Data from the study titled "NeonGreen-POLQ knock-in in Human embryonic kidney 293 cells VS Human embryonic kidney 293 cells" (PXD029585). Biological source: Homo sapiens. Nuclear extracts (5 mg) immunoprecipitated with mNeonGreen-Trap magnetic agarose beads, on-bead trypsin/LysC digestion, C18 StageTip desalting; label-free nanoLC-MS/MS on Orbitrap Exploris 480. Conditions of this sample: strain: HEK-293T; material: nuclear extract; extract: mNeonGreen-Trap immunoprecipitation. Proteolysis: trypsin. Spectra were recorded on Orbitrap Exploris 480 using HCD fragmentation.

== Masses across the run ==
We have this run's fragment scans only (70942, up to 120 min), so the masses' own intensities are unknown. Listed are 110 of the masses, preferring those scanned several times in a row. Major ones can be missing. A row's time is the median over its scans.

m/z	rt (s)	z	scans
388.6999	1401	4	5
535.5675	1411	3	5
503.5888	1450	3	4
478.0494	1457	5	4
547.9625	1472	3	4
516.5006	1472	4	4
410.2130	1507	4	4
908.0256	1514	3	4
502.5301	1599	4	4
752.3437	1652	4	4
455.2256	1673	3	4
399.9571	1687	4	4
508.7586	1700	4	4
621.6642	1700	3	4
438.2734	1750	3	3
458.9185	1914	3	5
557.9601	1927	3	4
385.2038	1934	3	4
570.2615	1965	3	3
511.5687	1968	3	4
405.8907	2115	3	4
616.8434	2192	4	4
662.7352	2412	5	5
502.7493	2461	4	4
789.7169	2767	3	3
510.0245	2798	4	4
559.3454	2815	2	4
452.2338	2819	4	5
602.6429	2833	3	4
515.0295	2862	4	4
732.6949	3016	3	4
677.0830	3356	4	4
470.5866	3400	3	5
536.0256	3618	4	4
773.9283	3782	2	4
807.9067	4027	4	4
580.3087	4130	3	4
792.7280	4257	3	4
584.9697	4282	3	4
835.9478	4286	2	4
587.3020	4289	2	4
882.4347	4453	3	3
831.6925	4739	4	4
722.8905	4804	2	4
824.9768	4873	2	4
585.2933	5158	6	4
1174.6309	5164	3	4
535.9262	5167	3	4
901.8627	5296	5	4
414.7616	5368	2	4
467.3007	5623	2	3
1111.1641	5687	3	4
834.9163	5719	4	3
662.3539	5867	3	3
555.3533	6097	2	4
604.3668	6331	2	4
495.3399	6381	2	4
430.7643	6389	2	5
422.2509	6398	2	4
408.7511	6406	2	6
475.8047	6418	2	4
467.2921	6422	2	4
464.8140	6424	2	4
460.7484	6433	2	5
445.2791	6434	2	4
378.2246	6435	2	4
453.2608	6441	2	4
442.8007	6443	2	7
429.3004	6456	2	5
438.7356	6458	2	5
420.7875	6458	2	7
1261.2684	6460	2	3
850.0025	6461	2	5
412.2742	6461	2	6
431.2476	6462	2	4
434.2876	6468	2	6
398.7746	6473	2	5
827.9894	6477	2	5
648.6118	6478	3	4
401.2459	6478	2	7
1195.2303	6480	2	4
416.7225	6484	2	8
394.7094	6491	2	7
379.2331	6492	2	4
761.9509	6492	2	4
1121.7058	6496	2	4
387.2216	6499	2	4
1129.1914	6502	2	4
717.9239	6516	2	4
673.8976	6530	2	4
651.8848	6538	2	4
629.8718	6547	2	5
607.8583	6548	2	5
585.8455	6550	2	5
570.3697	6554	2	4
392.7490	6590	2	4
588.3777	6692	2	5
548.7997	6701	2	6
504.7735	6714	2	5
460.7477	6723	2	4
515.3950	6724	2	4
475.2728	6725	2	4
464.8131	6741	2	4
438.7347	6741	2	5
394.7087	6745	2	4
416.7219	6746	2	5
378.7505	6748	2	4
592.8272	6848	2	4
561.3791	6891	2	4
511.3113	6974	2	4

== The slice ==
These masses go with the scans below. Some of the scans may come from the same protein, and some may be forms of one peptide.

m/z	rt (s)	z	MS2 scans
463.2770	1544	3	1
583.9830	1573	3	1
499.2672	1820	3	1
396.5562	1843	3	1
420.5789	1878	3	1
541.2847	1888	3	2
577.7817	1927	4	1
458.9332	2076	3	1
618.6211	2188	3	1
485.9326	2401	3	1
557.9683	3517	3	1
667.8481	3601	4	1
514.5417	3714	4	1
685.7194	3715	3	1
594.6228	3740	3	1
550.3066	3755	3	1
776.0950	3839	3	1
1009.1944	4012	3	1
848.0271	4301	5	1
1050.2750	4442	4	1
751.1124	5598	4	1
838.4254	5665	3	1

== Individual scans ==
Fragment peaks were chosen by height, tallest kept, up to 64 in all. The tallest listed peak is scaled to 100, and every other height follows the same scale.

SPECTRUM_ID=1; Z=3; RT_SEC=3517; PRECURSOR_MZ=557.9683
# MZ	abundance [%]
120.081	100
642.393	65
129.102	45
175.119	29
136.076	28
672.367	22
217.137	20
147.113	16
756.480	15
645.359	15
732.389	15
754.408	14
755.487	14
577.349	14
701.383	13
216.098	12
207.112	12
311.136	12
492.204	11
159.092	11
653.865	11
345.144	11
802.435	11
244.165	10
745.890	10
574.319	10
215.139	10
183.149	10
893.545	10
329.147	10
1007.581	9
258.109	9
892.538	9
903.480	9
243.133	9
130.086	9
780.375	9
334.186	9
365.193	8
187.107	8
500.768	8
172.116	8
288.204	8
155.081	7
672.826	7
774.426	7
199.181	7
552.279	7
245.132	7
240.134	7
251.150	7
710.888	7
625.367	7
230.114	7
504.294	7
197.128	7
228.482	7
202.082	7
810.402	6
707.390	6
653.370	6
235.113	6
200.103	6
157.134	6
Best candidate: QAQLEKELSAALQDK
Assignment confidence: very likely, 90%
Identified fragments: 129.102 is y1-H2O+, 130.086 is y1-NH3+, 147.113 is y1+, 200.103 is b2+, 311.136 is b3-NH3+, 552.279 is b5-H2O+, 574.319 is y5+, 645.359 is y6+, 732.389 is y7+, 810.402 is b7-NH3+

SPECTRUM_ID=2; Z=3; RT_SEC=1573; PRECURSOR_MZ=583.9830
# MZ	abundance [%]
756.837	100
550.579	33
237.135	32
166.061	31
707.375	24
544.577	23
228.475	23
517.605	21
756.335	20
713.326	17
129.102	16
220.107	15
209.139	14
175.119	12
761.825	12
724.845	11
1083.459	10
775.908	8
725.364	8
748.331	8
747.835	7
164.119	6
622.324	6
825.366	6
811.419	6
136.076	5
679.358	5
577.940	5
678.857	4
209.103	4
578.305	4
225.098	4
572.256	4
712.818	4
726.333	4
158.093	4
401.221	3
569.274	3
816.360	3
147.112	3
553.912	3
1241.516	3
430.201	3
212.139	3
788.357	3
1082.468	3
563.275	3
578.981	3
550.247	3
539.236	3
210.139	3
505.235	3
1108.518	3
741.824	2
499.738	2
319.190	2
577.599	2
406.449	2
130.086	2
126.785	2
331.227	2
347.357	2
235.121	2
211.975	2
Best candidate: KAHGLLAEENRGLGER
Assignment confidence: very likely, 90%
Identified fragments: 158.093 is y1-NH3+, 175.119 is y1+, 319.190 is b3-H2O+, 401.221 is y7++, 517.605 is y14+++, 578.305 is prec-NH3+++, 622.324 is y11++, 678.857 is y12++, 679.358 is y12++ M+1, 707.375 is y13++, 775.908 is y14++, 811.419 is y15++

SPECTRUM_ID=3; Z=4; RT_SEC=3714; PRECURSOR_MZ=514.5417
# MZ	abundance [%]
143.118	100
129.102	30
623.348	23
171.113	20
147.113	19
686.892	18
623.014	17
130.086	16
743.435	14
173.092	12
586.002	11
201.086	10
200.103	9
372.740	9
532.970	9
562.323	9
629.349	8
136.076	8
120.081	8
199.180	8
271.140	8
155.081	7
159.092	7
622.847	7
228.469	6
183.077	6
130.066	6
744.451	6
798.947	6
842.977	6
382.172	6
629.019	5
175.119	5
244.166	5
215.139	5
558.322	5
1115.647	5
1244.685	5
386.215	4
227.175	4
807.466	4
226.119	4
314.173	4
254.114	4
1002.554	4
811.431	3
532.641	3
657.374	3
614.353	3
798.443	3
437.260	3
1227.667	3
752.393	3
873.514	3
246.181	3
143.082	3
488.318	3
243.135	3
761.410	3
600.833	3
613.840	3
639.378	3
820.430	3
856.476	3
Best candidate: GLEAAQIKELEELRQTVK
Assignment confidence: near certain, 99%
Identified fragments: 129.102 is y1-H2O+, 130.086 is y1-NH3+, 143.082 is internal-AA, 143.118 is a2+, 147.113 is y1+, 171.113 is b2+, 173.092 is internal-EA-CO, 183.077 is internal-EA-H2O, 200.103 is internal-AQ, 201.086 is internal-EA, 215.139 is internal-LE-CO, 243.135 is internal-LE, 246.181 is y2+, 271.140 is internal-AAQ, 314.173 is internal-LEA, 372.740 is y6++, 386.215 is internal-RQT, 437.260 is y7++, 558.322 is y9++, 562.323 is y14+++, 586.002 is y15+++, 613.840 is y10-H2O++, 622.847 is y10++, 629.019 is y16+++, 629.349 is y16+++ M+1, 686.892 is y11++, 743.435 is y12++, 798.947 is y13-NH3++, 807.466 is y13++, 842.977 is y14++, 873.514 is y7+, 1002.554 is y8+, 1115.647 is y9+, 1227.667 is y10-NH3+, 1244.685 is y10+

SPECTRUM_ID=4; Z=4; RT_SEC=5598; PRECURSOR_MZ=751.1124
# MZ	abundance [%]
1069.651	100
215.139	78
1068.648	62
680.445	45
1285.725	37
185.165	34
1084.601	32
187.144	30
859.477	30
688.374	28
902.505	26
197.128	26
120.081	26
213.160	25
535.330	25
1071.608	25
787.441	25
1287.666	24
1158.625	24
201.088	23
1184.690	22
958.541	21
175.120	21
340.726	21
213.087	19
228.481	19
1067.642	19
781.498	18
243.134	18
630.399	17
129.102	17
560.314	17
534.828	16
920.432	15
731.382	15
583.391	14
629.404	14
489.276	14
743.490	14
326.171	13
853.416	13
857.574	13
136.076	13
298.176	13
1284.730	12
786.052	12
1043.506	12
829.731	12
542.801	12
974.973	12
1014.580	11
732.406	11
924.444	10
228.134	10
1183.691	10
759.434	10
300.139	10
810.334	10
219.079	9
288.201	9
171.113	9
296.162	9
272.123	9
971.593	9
Best candidate: ELAEAMAAQHTAESECEQLVKEVAAWR with an M+1 precursor
Assignment confidence: very likely, 90%
Identified fragments: 175.120 is y1+, 215.139 is a2+, 243.134 is b2+, 296.162 is b3-H2O+, 731.382 is y6+, 786.052 is y21+++, 829.731 is y22+++, 853.416 is y23+++, 859.477 is y7+, 924.444 is y16++, 958.541 is y8+, 974.973 is y17++, 1043.506 is y18++

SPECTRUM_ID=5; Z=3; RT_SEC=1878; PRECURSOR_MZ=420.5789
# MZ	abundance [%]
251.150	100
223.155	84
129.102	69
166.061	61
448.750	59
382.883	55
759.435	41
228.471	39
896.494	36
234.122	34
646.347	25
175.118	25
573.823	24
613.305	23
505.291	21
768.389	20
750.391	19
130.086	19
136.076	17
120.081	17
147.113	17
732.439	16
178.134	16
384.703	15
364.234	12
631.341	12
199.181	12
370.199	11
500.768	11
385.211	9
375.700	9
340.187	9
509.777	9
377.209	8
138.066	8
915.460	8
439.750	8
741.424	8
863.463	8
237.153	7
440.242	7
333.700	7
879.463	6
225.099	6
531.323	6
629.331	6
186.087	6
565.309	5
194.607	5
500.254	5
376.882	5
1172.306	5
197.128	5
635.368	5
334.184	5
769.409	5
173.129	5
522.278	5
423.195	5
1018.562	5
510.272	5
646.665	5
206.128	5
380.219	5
Best candidate: IHIHIDRIDK
Assignment confidence: near certain, 99%
Identified fragments: 129.102 is y1-H2O+, 130.086 is y1-NH3+, 147.113 is y1+, 223.155 is a2+, 251.150 is b2+, 364.234 is b3+, 380.219 is y6++, 382.883 is y9+++, 439.750 is y7-H2O++, 440.242 is y7-NH3++, 448.750 is y7++, 505.291 is y8++, 522.278 is internal-HIDR, 531.323 is y4+, 565.309 is y9-NH3++, 573.823 is y9++, 629.331 is y5-NH3+, 646.347 is y5+, 741.424 is y6-H2O+, 759.435 is y6+, 879.463 is y7-NH3+, 896.494 is y7+

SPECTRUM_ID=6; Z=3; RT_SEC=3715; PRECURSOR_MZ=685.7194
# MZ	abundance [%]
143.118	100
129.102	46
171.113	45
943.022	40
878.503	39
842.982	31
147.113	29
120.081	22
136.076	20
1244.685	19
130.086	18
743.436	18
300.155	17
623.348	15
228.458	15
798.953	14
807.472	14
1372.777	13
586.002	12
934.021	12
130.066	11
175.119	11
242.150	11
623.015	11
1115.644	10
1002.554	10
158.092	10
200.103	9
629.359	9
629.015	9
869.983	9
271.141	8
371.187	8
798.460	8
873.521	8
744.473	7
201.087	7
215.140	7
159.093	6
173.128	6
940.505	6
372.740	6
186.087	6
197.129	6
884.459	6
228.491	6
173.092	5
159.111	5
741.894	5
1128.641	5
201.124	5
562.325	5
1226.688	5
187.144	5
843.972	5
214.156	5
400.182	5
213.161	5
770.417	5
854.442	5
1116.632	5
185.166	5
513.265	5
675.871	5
The same neutral mass as scan 3, at another charge and at about the same time. The peaks in common include scan 3's y8+, y9+, y10+, y12++, y13++, y14++, y15+++ and y16+++.
Best candidate: GLEAAQIKELEELRQTVK
Assignment confidence: near certain, 99%
Identified fragments: 129.102 is y1-H2O+, 130.086 is y1-NH3+, 143.118 is a2+, 147.113 is y1+, 171.113 is b2+, 173.092 is internal-EA-CO, 173.128 is internal-TV-CO, 200.103 is internal-AQ, 201.087 is internal-EA, 201.124 is internal-TV, 214.156 is internal-QI-CO, 242.150 is internal-QI, 271.141 is internal-AAQ, 300.155 is b3+, 372.740 is y6++, 400.182 is internal-EAAQ, 586.002 is y15+++, 629.015 is y16+++, 743.436 is y12++, 744.473 is y6+, 798.460 is y13-H2O++, 798.953 is y13-NH3++, 807.472 is y13++, 842.982 is y14++, 869.983 is y15-NH3++, 873.521 is y7+, 878.503 is y15++, 934.021 is y16-H2O++, 940.505 is b9+, 943.022 is y16++, 1002.554 is y8+, 1115.644 is y9+, 1244.685 is y10+, 1372.777 is y11+

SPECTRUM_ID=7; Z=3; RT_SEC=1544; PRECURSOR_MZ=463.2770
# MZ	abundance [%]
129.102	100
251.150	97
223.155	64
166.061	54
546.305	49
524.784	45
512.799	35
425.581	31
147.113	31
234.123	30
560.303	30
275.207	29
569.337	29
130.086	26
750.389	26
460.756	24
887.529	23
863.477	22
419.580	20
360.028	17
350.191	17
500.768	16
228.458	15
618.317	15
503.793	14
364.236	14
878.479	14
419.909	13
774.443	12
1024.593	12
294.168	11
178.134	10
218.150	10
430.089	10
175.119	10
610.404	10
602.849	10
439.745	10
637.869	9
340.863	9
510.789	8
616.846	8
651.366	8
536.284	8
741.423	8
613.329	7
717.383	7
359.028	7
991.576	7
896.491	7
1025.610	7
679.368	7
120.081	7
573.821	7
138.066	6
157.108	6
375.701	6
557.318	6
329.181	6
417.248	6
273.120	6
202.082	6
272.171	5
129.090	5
Relative to scan 5, this peptide measures about 128.09 Da heavier. Shared peaks include that scan's b2+, b3+ and y1+. Shifted by that mass, divided by the ion's charge: that scan's y5+ to 774.443 (y6+ here), y6+ to 887.529 (y7+ here), y7+ to 1024.593 (y8+ here), y7++ to 512.799 (y8++ here), y8++ to 569.337 (y9++ here).
Best candidate: IHIHIDRIDKK
Assignment confidence: near certain, 99%
Identified fragments: 129.102 is y1-H2O+, 130.086 is y1-NH3+, 147.113 is y1+, 223.155 is a2+, 251.150 is b2+, 275.207 is y2+, 364.236 is b3+, 425.581 is y10+++, 503.793 is y8-H2O++, 512.799 is y8++, 557.318 is b9++, 569.337 is y9++, 637.869 is y10++, 774.443 is y6+, 887.529 is y7+, 1024.593 is y8+

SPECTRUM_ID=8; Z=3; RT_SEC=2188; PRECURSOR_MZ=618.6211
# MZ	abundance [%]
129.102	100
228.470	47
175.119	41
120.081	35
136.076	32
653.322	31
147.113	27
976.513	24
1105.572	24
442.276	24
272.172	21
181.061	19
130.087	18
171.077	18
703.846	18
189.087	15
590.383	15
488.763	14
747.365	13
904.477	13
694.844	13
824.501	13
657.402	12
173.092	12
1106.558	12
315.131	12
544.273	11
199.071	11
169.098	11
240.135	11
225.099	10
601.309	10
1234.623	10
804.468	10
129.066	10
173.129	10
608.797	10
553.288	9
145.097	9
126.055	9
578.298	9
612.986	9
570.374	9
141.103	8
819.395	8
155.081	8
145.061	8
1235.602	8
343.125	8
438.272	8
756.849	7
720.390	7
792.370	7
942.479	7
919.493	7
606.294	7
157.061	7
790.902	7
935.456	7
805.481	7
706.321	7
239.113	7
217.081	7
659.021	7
Best candidate: ESGSSTAEEGDFSKGPIR
Assignment confidence: near certain, 99%
Identified fragments: 120.081 is F immonium, 175.119 is y1+, 189.087 is a2+, 199.071 is b2-H2O+, 217.081 is b2+, 343.125 is b4-H2O+, 442.276 is y4+, 488.763 is y9++, 544.273 is y10-H2O++, 553.288 is y10++, 570.374 is y5+, 608.797 is y11-H2O++, 653.322 is y12++, 657.402 is y6+, 694.844 is y13-H2O++, 703.846 is y13++, 747.365 is y14++, 804.468 is y7+, 819.395 is y16++, 919.493 is y8+, 976.513 is y9+, 1105.572 is y10+, 1234.623 is y11+

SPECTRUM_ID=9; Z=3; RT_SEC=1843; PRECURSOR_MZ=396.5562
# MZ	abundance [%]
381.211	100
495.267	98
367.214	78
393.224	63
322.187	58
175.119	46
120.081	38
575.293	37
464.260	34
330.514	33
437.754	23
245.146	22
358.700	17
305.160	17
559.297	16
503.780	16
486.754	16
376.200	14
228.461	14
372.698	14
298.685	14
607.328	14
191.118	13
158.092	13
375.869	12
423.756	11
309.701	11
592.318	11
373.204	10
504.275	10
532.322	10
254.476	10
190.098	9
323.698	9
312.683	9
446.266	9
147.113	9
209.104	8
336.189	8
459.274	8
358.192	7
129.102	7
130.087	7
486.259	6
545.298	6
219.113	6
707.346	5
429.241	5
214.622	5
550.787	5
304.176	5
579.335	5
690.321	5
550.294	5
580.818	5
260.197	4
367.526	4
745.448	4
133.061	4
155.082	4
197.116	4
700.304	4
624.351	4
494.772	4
Best candidate: LAHGTTTLAFR
Assignment confidence: very likely, 90%
Identified fragments: 120.081 is F immonium, 158.092 is y1-NH3+, 175.119 is y1+, 197.116 is y3++, 245.146 is y4-NH3++, 304.176 is y2-H2O+, 305.160 is y2-NH3+, 322.187 is b3+, 376.200 is y3-NH3+, 393.224 is y3+

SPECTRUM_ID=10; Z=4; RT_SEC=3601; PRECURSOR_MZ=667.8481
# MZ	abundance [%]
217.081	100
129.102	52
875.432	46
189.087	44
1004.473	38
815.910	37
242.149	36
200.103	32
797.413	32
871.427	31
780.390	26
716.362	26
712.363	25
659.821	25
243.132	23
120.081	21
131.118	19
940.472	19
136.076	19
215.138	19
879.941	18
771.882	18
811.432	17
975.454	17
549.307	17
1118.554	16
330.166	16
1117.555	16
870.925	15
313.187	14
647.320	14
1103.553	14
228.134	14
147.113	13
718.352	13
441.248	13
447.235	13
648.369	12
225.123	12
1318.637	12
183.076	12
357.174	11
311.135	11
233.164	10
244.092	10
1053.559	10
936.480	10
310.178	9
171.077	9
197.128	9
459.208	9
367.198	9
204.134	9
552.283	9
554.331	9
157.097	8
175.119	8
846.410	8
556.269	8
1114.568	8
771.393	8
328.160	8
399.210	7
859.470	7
Best candidate: LQAQLNELQAQLSQKEQAAEHYK
Assignment confidence: near certain, 99%
Identified fragments: 129.102 is y1-H2O+, 136.076 is Y immonium, 147.113 is y1+, 200.103 is internal-QA, 215.138 is internal-EL-CO, 225.123 is b2-NH3+, 228.134 is internal-LN, 242.149 is b2+, 243.132 is internal-EL, 244.092 is internal-NE, 310.178 is y2+, 313.187 is b3+, 328.160 is internal-QAQ, 357.174 is internal-LNE, 441.248 is b4+, 447.235 is y3+, 552.283 is y9++, 554.331 is b5+, 647.320 is y5+, 659.821 is y11++, 716.362 is y12++, 718.352 is y6+, 771.393 is y13-H2O++, 771.882 is y13-NH3++, 780.390 is y13++, 797.413 is b7+, 815.910 is y14++, 846.410 is y7+, 870.925 is y15-H2O++, 871.427 is y15-NH3++, 879.941 is y15++, 936.480 is y16++, 975.454 is y8+, 1103.553 is y9+, 1114.568 is y19++, 1318.637 is y11+
Likely also present: SEIEYYAM[+15.9949]LAK [z=2] - 217.081 is b2+, 330.166 is b3+, 459.208 is b4+, 549.307 is y5+, 875.432 is y7+, 1004.473 is y8+, 1117.555 is y9+

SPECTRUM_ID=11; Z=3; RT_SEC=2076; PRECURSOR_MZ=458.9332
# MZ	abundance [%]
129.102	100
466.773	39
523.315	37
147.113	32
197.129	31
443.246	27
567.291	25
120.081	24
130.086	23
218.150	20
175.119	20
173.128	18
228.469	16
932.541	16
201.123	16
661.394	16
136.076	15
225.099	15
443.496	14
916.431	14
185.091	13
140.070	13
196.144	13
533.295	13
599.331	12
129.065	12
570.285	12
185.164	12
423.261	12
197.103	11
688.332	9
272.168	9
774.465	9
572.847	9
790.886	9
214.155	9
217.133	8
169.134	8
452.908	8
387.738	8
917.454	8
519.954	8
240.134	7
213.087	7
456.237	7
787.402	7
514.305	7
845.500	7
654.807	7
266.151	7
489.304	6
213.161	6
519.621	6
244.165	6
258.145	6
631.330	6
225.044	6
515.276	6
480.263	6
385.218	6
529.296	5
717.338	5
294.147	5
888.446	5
Best candidate: ETVLSALKEKEK
Assignment confidence: near certain, 99%
Identified fragments: 129.102 is y1-H2O+, 130.086 is y1-NH3+, 147.113 is y1+, 213.087 is b2-H2O+, 258.145 is y2-H2O+, 387.738 is y6++, 423.261 is y7++, 443.246 is b4+, 466.773 is y8++, 514.305 is y9-H2O++, 515.276 is y4-H2O+, 523.315 is y9++, 533.295 is y4+, 572.847 is y10++, 661.394 is y5+, 774.465 is y6+, 845.500 is y7+, 932.541 is y8+

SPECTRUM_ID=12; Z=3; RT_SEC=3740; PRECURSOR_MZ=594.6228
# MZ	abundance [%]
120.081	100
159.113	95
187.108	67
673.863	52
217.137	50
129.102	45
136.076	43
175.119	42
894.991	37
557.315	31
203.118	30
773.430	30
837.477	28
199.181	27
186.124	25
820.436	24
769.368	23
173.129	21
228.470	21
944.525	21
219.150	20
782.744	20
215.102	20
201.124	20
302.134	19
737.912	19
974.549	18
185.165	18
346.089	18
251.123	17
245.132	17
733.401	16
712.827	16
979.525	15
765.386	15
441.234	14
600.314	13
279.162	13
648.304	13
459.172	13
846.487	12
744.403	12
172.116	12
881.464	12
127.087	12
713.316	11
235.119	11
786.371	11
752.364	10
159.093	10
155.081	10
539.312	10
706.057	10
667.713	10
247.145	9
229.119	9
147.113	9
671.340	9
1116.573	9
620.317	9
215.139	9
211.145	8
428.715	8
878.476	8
Best candidate: MLIEFYESPDPERR
Assignment confidence: very likely, 90%
Identified fragments: 120.081 is F immonium, 136.076 is Y immonium, 175.119 is y1+, 217.137 is a2+, 245.132 is b2+, 279.162 is y4++, 428.715 is y7++, 557.315 is y4+, 648.304 is y10++, 712.827 is y11++, 752.364 is y6-NH3+, 769.368 is y12++

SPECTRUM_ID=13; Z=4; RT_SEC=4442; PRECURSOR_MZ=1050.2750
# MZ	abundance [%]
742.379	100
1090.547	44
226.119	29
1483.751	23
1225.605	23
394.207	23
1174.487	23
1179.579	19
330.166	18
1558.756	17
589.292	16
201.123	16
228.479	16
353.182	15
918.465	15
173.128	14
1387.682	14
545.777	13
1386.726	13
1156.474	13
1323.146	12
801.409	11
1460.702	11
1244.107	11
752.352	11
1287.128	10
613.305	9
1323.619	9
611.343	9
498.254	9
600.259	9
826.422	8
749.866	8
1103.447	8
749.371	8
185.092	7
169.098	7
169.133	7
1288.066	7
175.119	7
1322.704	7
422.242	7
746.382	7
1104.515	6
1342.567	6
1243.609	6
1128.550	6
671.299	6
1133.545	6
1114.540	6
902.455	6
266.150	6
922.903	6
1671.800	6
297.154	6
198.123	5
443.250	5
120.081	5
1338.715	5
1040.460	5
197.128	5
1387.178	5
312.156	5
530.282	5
Best candidate: SLELSVVEPQPVFEASGAPDIYSSNKDLPPETPGAEDKGK
Assignment confidence: very likely, 90%
Identified fragments: 120.081 is F immonium, 173.128 is a2+, 201.123 is b2+, 226.119 is internal-GAP, 312.156 is b3-H2O+, 330.166 is b3+, 422.242 is internal-PQPV, 443.250 is b4+, 530.282 is b5+, 611.343 is b6-H2O+, 613.305 is y12++, 801.409 is y8+, 902.455 is y9+, 1114.540 is y32+++, 1128.550 is y11+, 1179.579 is y22++, 1225.605 is y12+, 1243.609 is y24++, 1244.107 is y24++ M+1, 1287.128 is y25++, 1387.178 is y27++, 1387.682 is y27++ M+1, 1460.702 is y28++, 1558.756 is y30++

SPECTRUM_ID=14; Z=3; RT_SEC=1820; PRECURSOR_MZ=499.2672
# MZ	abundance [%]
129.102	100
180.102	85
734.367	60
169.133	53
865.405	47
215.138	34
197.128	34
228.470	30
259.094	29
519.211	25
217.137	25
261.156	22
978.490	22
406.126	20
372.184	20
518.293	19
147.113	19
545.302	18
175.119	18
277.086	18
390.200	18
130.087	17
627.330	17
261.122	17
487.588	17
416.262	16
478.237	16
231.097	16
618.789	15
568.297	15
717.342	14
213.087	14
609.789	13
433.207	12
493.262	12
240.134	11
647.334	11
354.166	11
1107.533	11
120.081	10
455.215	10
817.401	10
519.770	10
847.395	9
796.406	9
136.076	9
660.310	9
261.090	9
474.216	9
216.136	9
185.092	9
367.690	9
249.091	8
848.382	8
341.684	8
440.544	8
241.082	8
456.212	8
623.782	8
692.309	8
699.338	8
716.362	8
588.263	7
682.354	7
Best candidate: ELSKELNHEIQR
Assignment confidence: very likely, 90%
Identified fragments: 175.119 is y1+, 215.138 is a2+, 341.684 is y5++, 416.262 is y3+, 493.262 is prec-H2O+++, 519.770 is y8++, 545.302 is y4+, 627.330 is y10++, 682.354 is y5+, 796.406 is y6+
Likely also present: LM[+15.9949]EEIMSEKENK [z=3] - 147.113 is y1+, 261.156 is y2+, 390.200 is y3+, 518.293 is y4+, 519.211 is b4+, 647.334 is y5+, 734.367 is y6+, 865.405 is y7+, 978.490 is y8+, 1107.533 is y9+

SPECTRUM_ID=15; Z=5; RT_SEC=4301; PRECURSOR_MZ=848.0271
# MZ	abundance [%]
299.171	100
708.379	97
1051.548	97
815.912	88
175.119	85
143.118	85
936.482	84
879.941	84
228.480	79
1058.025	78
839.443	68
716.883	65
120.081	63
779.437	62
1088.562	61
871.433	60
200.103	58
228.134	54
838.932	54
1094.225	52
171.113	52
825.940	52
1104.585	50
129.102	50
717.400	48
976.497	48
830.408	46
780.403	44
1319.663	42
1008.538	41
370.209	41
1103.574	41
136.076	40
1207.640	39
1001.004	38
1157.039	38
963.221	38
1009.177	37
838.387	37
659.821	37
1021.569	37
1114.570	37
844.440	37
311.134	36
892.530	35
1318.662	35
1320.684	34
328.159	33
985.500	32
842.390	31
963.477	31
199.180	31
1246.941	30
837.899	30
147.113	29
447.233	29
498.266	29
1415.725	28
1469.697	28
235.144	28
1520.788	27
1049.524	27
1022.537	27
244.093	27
Against scan 10, this peptide measures about 1567.74 Da heavier. Recurring here: that scan's y1+, y3+, y11++, y14++, y15++, y16++ and y19++.
Best candidate: AVQAQGGESQQEAQRLQAQLNELQAQLSQKEQAAEHYK
Assignment confidence: very likely, 90%
Identified fragments: 129.102 is y1-H2O+, 136.076 is Y immonium, 143.118 is a2+, 147.113 is y1+, 171.113 is b2+, 200.103 is internal-QA, 228.134 is internal-VQ, 244.093 is internal-NE, 299.171 is b3+, 328.159 is internal-QAQ, 370.209 is b4+, 447.233 is y3+, 498.266 is b5+, 659.821 is y11++, 815.912 is y14++, 871.433 is y15-NH3++, 879.941 is y15++, 936.482 is y16++, 1001.004 is y17++, 1051.548 is y27+++, 1058.025 is y18++, 1094.225 is y28+++, 1114.570 is y19++, 1246.941 is y33+++

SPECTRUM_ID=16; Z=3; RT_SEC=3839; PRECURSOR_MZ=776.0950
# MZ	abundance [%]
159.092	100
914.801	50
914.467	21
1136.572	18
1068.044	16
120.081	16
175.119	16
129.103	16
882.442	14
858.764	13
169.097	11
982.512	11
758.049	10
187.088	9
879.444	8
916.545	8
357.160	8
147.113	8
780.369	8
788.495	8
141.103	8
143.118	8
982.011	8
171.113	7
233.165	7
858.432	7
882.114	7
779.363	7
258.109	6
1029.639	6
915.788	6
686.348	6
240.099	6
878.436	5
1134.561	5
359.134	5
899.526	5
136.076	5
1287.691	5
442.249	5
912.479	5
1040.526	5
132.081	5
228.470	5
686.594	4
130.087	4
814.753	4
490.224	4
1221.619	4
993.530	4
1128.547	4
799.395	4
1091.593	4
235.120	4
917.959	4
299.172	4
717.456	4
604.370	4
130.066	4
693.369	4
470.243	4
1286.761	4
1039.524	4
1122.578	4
Best candidate: VAQEKDQLQEQLQALKESLK
Assignment confidence: very likely, 90%
Identified fragments: 129.103 is y1-H2O+, 130.087 is y1-NH3+, 143.118 is a2+, 147.113 is y1+, 171.113 is b2+, 299.172 is b3+, 604.370 is y5+, 717.456 is y6+, 788.495 is y7+, 799.395 is b7+, 899.526 is y8-NH3+, 912.479 is b8+, 916.545 is y8+, 982.011 is b17-NH3++, 982.512 is b17-NH3++ M+1, 1029.639 is y9+, 1040.526 is b9+

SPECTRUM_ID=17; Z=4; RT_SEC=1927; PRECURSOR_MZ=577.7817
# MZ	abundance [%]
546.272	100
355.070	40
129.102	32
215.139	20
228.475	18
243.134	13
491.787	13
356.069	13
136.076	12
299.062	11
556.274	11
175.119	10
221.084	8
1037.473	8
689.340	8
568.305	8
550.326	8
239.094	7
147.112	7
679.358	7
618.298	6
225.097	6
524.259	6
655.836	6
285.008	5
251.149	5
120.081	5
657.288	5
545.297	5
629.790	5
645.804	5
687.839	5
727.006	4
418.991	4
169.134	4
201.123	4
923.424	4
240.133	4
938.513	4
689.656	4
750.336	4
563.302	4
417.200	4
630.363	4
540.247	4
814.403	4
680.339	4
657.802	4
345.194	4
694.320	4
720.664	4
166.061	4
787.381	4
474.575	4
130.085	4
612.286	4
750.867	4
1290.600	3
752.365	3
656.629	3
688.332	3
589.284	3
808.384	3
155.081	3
Best candidate: LEVDSHSLHGPVNDEESSTKK
Assignment confidence: very likely, 90%
Identified fragments: 129.102 is y1-H2O+, 130.085 is y1-NH3+, 147.112 is y1+, 215.139 is a2+, 243.134 is b2+, 550.326 is y5+, 645.804 is y12++, 679.358 is y6+, 689.340 is y19+++, 750.336 is b7-H2O+, 750.867 is b14++, 814.403 is y15++, 923.424 is y8+, 1037.473 is y9+, 1290.600 is y12+

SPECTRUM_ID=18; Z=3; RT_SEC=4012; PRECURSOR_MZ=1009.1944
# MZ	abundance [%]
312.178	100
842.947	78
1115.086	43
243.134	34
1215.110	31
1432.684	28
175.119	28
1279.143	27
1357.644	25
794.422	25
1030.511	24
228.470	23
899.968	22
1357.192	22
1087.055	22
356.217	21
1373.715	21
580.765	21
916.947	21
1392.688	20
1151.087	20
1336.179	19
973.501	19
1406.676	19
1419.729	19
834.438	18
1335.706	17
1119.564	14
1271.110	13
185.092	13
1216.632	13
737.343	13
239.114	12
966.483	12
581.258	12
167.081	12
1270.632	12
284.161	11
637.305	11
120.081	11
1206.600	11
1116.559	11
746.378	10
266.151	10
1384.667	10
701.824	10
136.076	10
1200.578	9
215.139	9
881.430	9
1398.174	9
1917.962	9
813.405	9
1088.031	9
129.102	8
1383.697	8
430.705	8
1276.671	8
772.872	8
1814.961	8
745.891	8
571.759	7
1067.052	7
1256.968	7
Best candidate: LEILQQQLQVANEARDSAQTSVTQAQR
Assignment confidence: very likely, 90%
Identified fragments: 175.119 is y1+, 215.139 is a2+, 243.134 is b2+, 356.217 is b3+, 637.305 is y12-H2O++, 881.430 is y16++, 916.947 is y17++, 966.483 is y18++, 1030.511 is y19++, 1087.055 is y20++, 1151.087 is y21++, 1206.600 is y22-NH3++, 1215.110 is y22++, 1270.632 is y23-NH3++, 1279.143 is y23++

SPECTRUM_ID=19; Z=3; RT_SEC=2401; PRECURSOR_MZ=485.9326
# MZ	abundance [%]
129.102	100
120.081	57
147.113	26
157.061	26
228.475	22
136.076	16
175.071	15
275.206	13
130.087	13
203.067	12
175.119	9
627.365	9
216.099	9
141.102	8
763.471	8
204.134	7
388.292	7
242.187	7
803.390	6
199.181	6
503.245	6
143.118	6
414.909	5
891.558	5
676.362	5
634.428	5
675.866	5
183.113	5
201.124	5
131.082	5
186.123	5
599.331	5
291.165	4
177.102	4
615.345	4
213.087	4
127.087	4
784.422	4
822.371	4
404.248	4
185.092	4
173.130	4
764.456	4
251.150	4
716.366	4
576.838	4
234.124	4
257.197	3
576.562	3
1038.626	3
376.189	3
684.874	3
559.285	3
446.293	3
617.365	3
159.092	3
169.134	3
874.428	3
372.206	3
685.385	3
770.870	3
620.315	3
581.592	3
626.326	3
Best candidate: SDTNFKEFVIKK
Assignment confidence: near certain, 99%
Identified fragments: 120.081 is F immonium, 129.102 is y1-H2O+, 130.087 is y1-NH3+, 147.113 is y1+, 175.071 is a2+, 203.067 is b2+, 257.197 is y2-H2O+, 275.206 is y2+, 376.189 is internal-EFV, 388.292 is y3+, 446.293 is y7++, 576.838 is y9++, 627.365 is y10++, 634.428 is y5+, 675.866 is y11-H2O++, 676.362 is y11-NH3++, 684.874 is y11++, 763.471 is y6+, 822.371 is b7+, 891.558 is y7+, 1038.626 is y8+

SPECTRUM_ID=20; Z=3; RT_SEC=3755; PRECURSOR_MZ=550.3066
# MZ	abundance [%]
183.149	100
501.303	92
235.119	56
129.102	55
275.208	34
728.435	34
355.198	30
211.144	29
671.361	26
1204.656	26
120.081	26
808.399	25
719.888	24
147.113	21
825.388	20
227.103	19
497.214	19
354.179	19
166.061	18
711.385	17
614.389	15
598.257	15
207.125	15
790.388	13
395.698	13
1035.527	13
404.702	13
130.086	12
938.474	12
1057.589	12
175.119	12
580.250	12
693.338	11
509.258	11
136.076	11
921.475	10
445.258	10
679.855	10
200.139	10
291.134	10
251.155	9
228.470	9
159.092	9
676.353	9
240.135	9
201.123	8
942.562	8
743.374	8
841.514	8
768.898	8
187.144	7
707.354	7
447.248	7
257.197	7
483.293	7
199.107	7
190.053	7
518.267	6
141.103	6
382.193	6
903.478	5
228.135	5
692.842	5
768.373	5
Best candidate: GPGFKYASNLPGSLLK
Assignment confidence: likely, 75%
Other contenders: GPGFKYASLNPGSLLK [long shot, 15%]
The order of two neighbouring residues is in doubt.
Identified fragments, assuming the first: 120.081 is F immonium, 129.102 is y1-H2O+, 130.086 is y1-NH3+, 136.076 is Y immonium, 147.113 is y1+, 187.144 is y3++, 395.698 is b8-H2O++, 404.702 is b8++, 509.258 is b10-H2O++, 518.267 is b10++, 614.389 is y6+, 790.388 is b8-H2O+, 808.399 is b8+, 841.514 is y8+, 1035.527 is b10+

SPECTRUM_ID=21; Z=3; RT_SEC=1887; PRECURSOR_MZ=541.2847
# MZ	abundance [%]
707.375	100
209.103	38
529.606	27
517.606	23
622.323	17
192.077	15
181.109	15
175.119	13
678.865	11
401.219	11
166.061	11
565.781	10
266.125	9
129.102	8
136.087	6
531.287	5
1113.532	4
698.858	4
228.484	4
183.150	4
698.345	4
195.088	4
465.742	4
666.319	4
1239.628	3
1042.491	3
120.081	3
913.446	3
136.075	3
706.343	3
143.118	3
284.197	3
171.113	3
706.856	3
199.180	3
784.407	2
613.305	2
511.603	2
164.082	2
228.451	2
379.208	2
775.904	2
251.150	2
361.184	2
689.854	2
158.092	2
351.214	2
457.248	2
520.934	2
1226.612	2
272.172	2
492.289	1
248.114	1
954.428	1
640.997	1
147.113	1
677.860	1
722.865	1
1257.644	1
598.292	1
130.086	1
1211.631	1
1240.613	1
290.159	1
Compared with scan 2, this peptide measures about 128.09 Da lighter. Shared peaks include that scan's y1+, y7++, y11++, y12++, y13++, y14++ and y14+++.
Best candidate: AHGLLAEENRGLGER
Assignment confidence: near certain, 99%
Identified fragments: 143.118 is internal-GL-CO, 158.092 is y1-NH3+, 171.113 is internal-GL, 175.119 is y1+, 181.109 is a2+, 195.088 is internal-HG, 209.103 is b2+, 248.114 is b3-H2O+, 266.125 is b3+, 284.197 is internal-GLL, 351.214 is a4+, 361.184 is y3+, 379.208 is b4+, 401.219 is y7++, 465.742 is y8++, 492.289 is b5+, 517.606 is y14+++, 531.287 is y5+, 565.781 is y10++, 622.323 is y11++, 678.865 is y12++, 698.858 is y13-NH3++, 707.375 is y13++, 775.904 is y14++, 784.407 is y7-NH3+, 913.446 is y8-NH3+, 1042.491 is y9-NH3+, 1113.532 is y10-NH3+, 1226.612 is y11-NH3+

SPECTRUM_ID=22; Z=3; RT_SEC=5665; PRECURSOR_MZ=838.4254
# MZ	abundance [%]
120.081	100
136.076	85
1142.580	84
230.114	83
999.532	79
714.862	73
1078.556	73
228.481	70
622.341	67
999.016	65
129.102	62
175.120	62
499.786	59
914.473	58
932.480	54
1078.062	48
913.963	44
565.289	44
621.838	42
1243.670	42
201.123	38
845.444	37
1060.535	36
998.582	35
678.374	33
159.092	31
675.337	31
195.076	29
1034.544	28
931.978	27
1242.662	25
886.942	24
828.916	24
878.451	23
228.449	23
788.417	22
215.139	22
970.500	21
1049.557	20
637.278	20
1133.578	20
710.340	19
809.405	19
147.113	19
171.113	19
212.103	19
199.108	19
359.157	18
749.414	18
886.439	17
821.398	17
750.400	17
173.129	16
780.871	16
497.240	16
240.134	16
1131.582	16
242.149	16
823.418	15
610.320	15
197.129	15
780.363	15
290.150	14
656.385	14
Best candidate: TQESAGLAVIDWEDWRPVWVR
Assignment confidence: near certain, 99%
Identified fragments: 159.092 is W immonium, 175.120 is y1+, 212.103 is b2-H2O+, 230.114 is b2+, 242.149 is internal-AGL, 359.157 is b3+, 499.786 is y7++, 656.385 is y5+, 714.862 is y10++, 828.916 is y12++, 878.451 is y13++, 913.963 is y14++, 970.500 is y15++, 998.582 is y7+, 999.016 is y16++, 1034.544 is y17++, 1078.062 is y18++, 1078.556 is y18++ M+1, 1133.578 is y19-H2O++, 1142.580 is y19++, 1242.662 is y9+

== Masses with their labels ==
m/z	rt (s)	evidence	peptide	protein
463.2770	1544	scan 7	IHIHIDRIDKK	AGPAT5
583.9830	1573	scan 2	KAHGLLAEENRGLGER	NUMA1
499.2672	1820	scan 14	ELSKELNHEIQR	KDM2B
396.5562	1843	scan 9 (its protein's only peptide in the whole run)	LAHGTTTLAFR	PSMB11 (rests on one peptide)
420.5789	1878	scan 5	IHIHIDRIDK	AGPAT5
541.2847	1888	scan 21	AHGLLAEENRGLGER	NUMA1
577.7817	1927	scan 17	LEVDSHSLHGPVNDEESSTKK	REST
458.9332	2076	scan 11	ETVLSALKEKEK	POM121
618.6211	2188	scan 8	ESGSSTAEEGDFSKGPIR	REST
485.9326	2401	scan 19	SDTNFKEFVIKK	SLC26A2
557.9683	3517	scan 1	QAQLEKELSAALQDK	NUMA1
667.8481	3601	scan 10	LQAQLNELQAQLSQKEQAAEHYK	NUMA1
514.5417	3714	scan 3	GLEAAQIKELEELRQTVK	NUMA1
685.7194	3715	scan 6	GLEAAQIKELEELRQTVK	NUMA1
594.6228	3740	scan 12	MLIEFYESPDPERR	AGPAT5
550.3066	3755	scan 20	GPGFKYASNLPGSLLK (uncertain)	KDM2B, if the peptide is right
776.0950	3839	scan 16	VAQEKDQLQEQLQALKESLK	NUMA1
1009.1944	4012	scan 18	LEILQQQLQVANEARDSAQTSVTQAQR	NUMA1
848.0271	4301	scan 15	AVQAQGGESQQEAQRLQAQLNELQAQLSQKEQAAEHYK	NUMA1
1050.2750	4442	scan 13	SLELSVVEPQPVFEASGAPDIYSSNKDLPPETPGAEDKGK	REST
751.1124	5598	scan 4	ELAEAMAAQHTAESECEQLVKEVAAWR with an M+1 precursor	NUMA1
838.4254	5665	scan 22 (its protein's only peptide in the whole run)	TQESAGLAVIDWEDWRPVWVR	HYAL2 (rests on one peptide)

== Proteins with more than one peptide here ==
- Scans 1, 2, 3, 4, 6, 10, 15, 16, 18 and 21: 9 peptides of Nuclear mitotic apparatus protein 1 (NUMA1, Q14980). These scans cover residues 359-373, 617-643, 693-712, 788-814, 1071-1088, 1442-1457 and 1574-1611 of its 2115 residues.
- Scans 5, 7 and 12: 3 peptides of 1-acyl-sn-glycerol-3-phosphate acyltransferase epsilon (AGPAT5, Q9NUQ2). These scans cover residues 258-268 and 291-304 of its 364 residues.
- Scans 8, 13 and 17: 3 peptides of RE1-silencing transcription factor (REST, Q13127). These scans cover residues 113-152, 200-217 and 523-543 of its 1097 residues.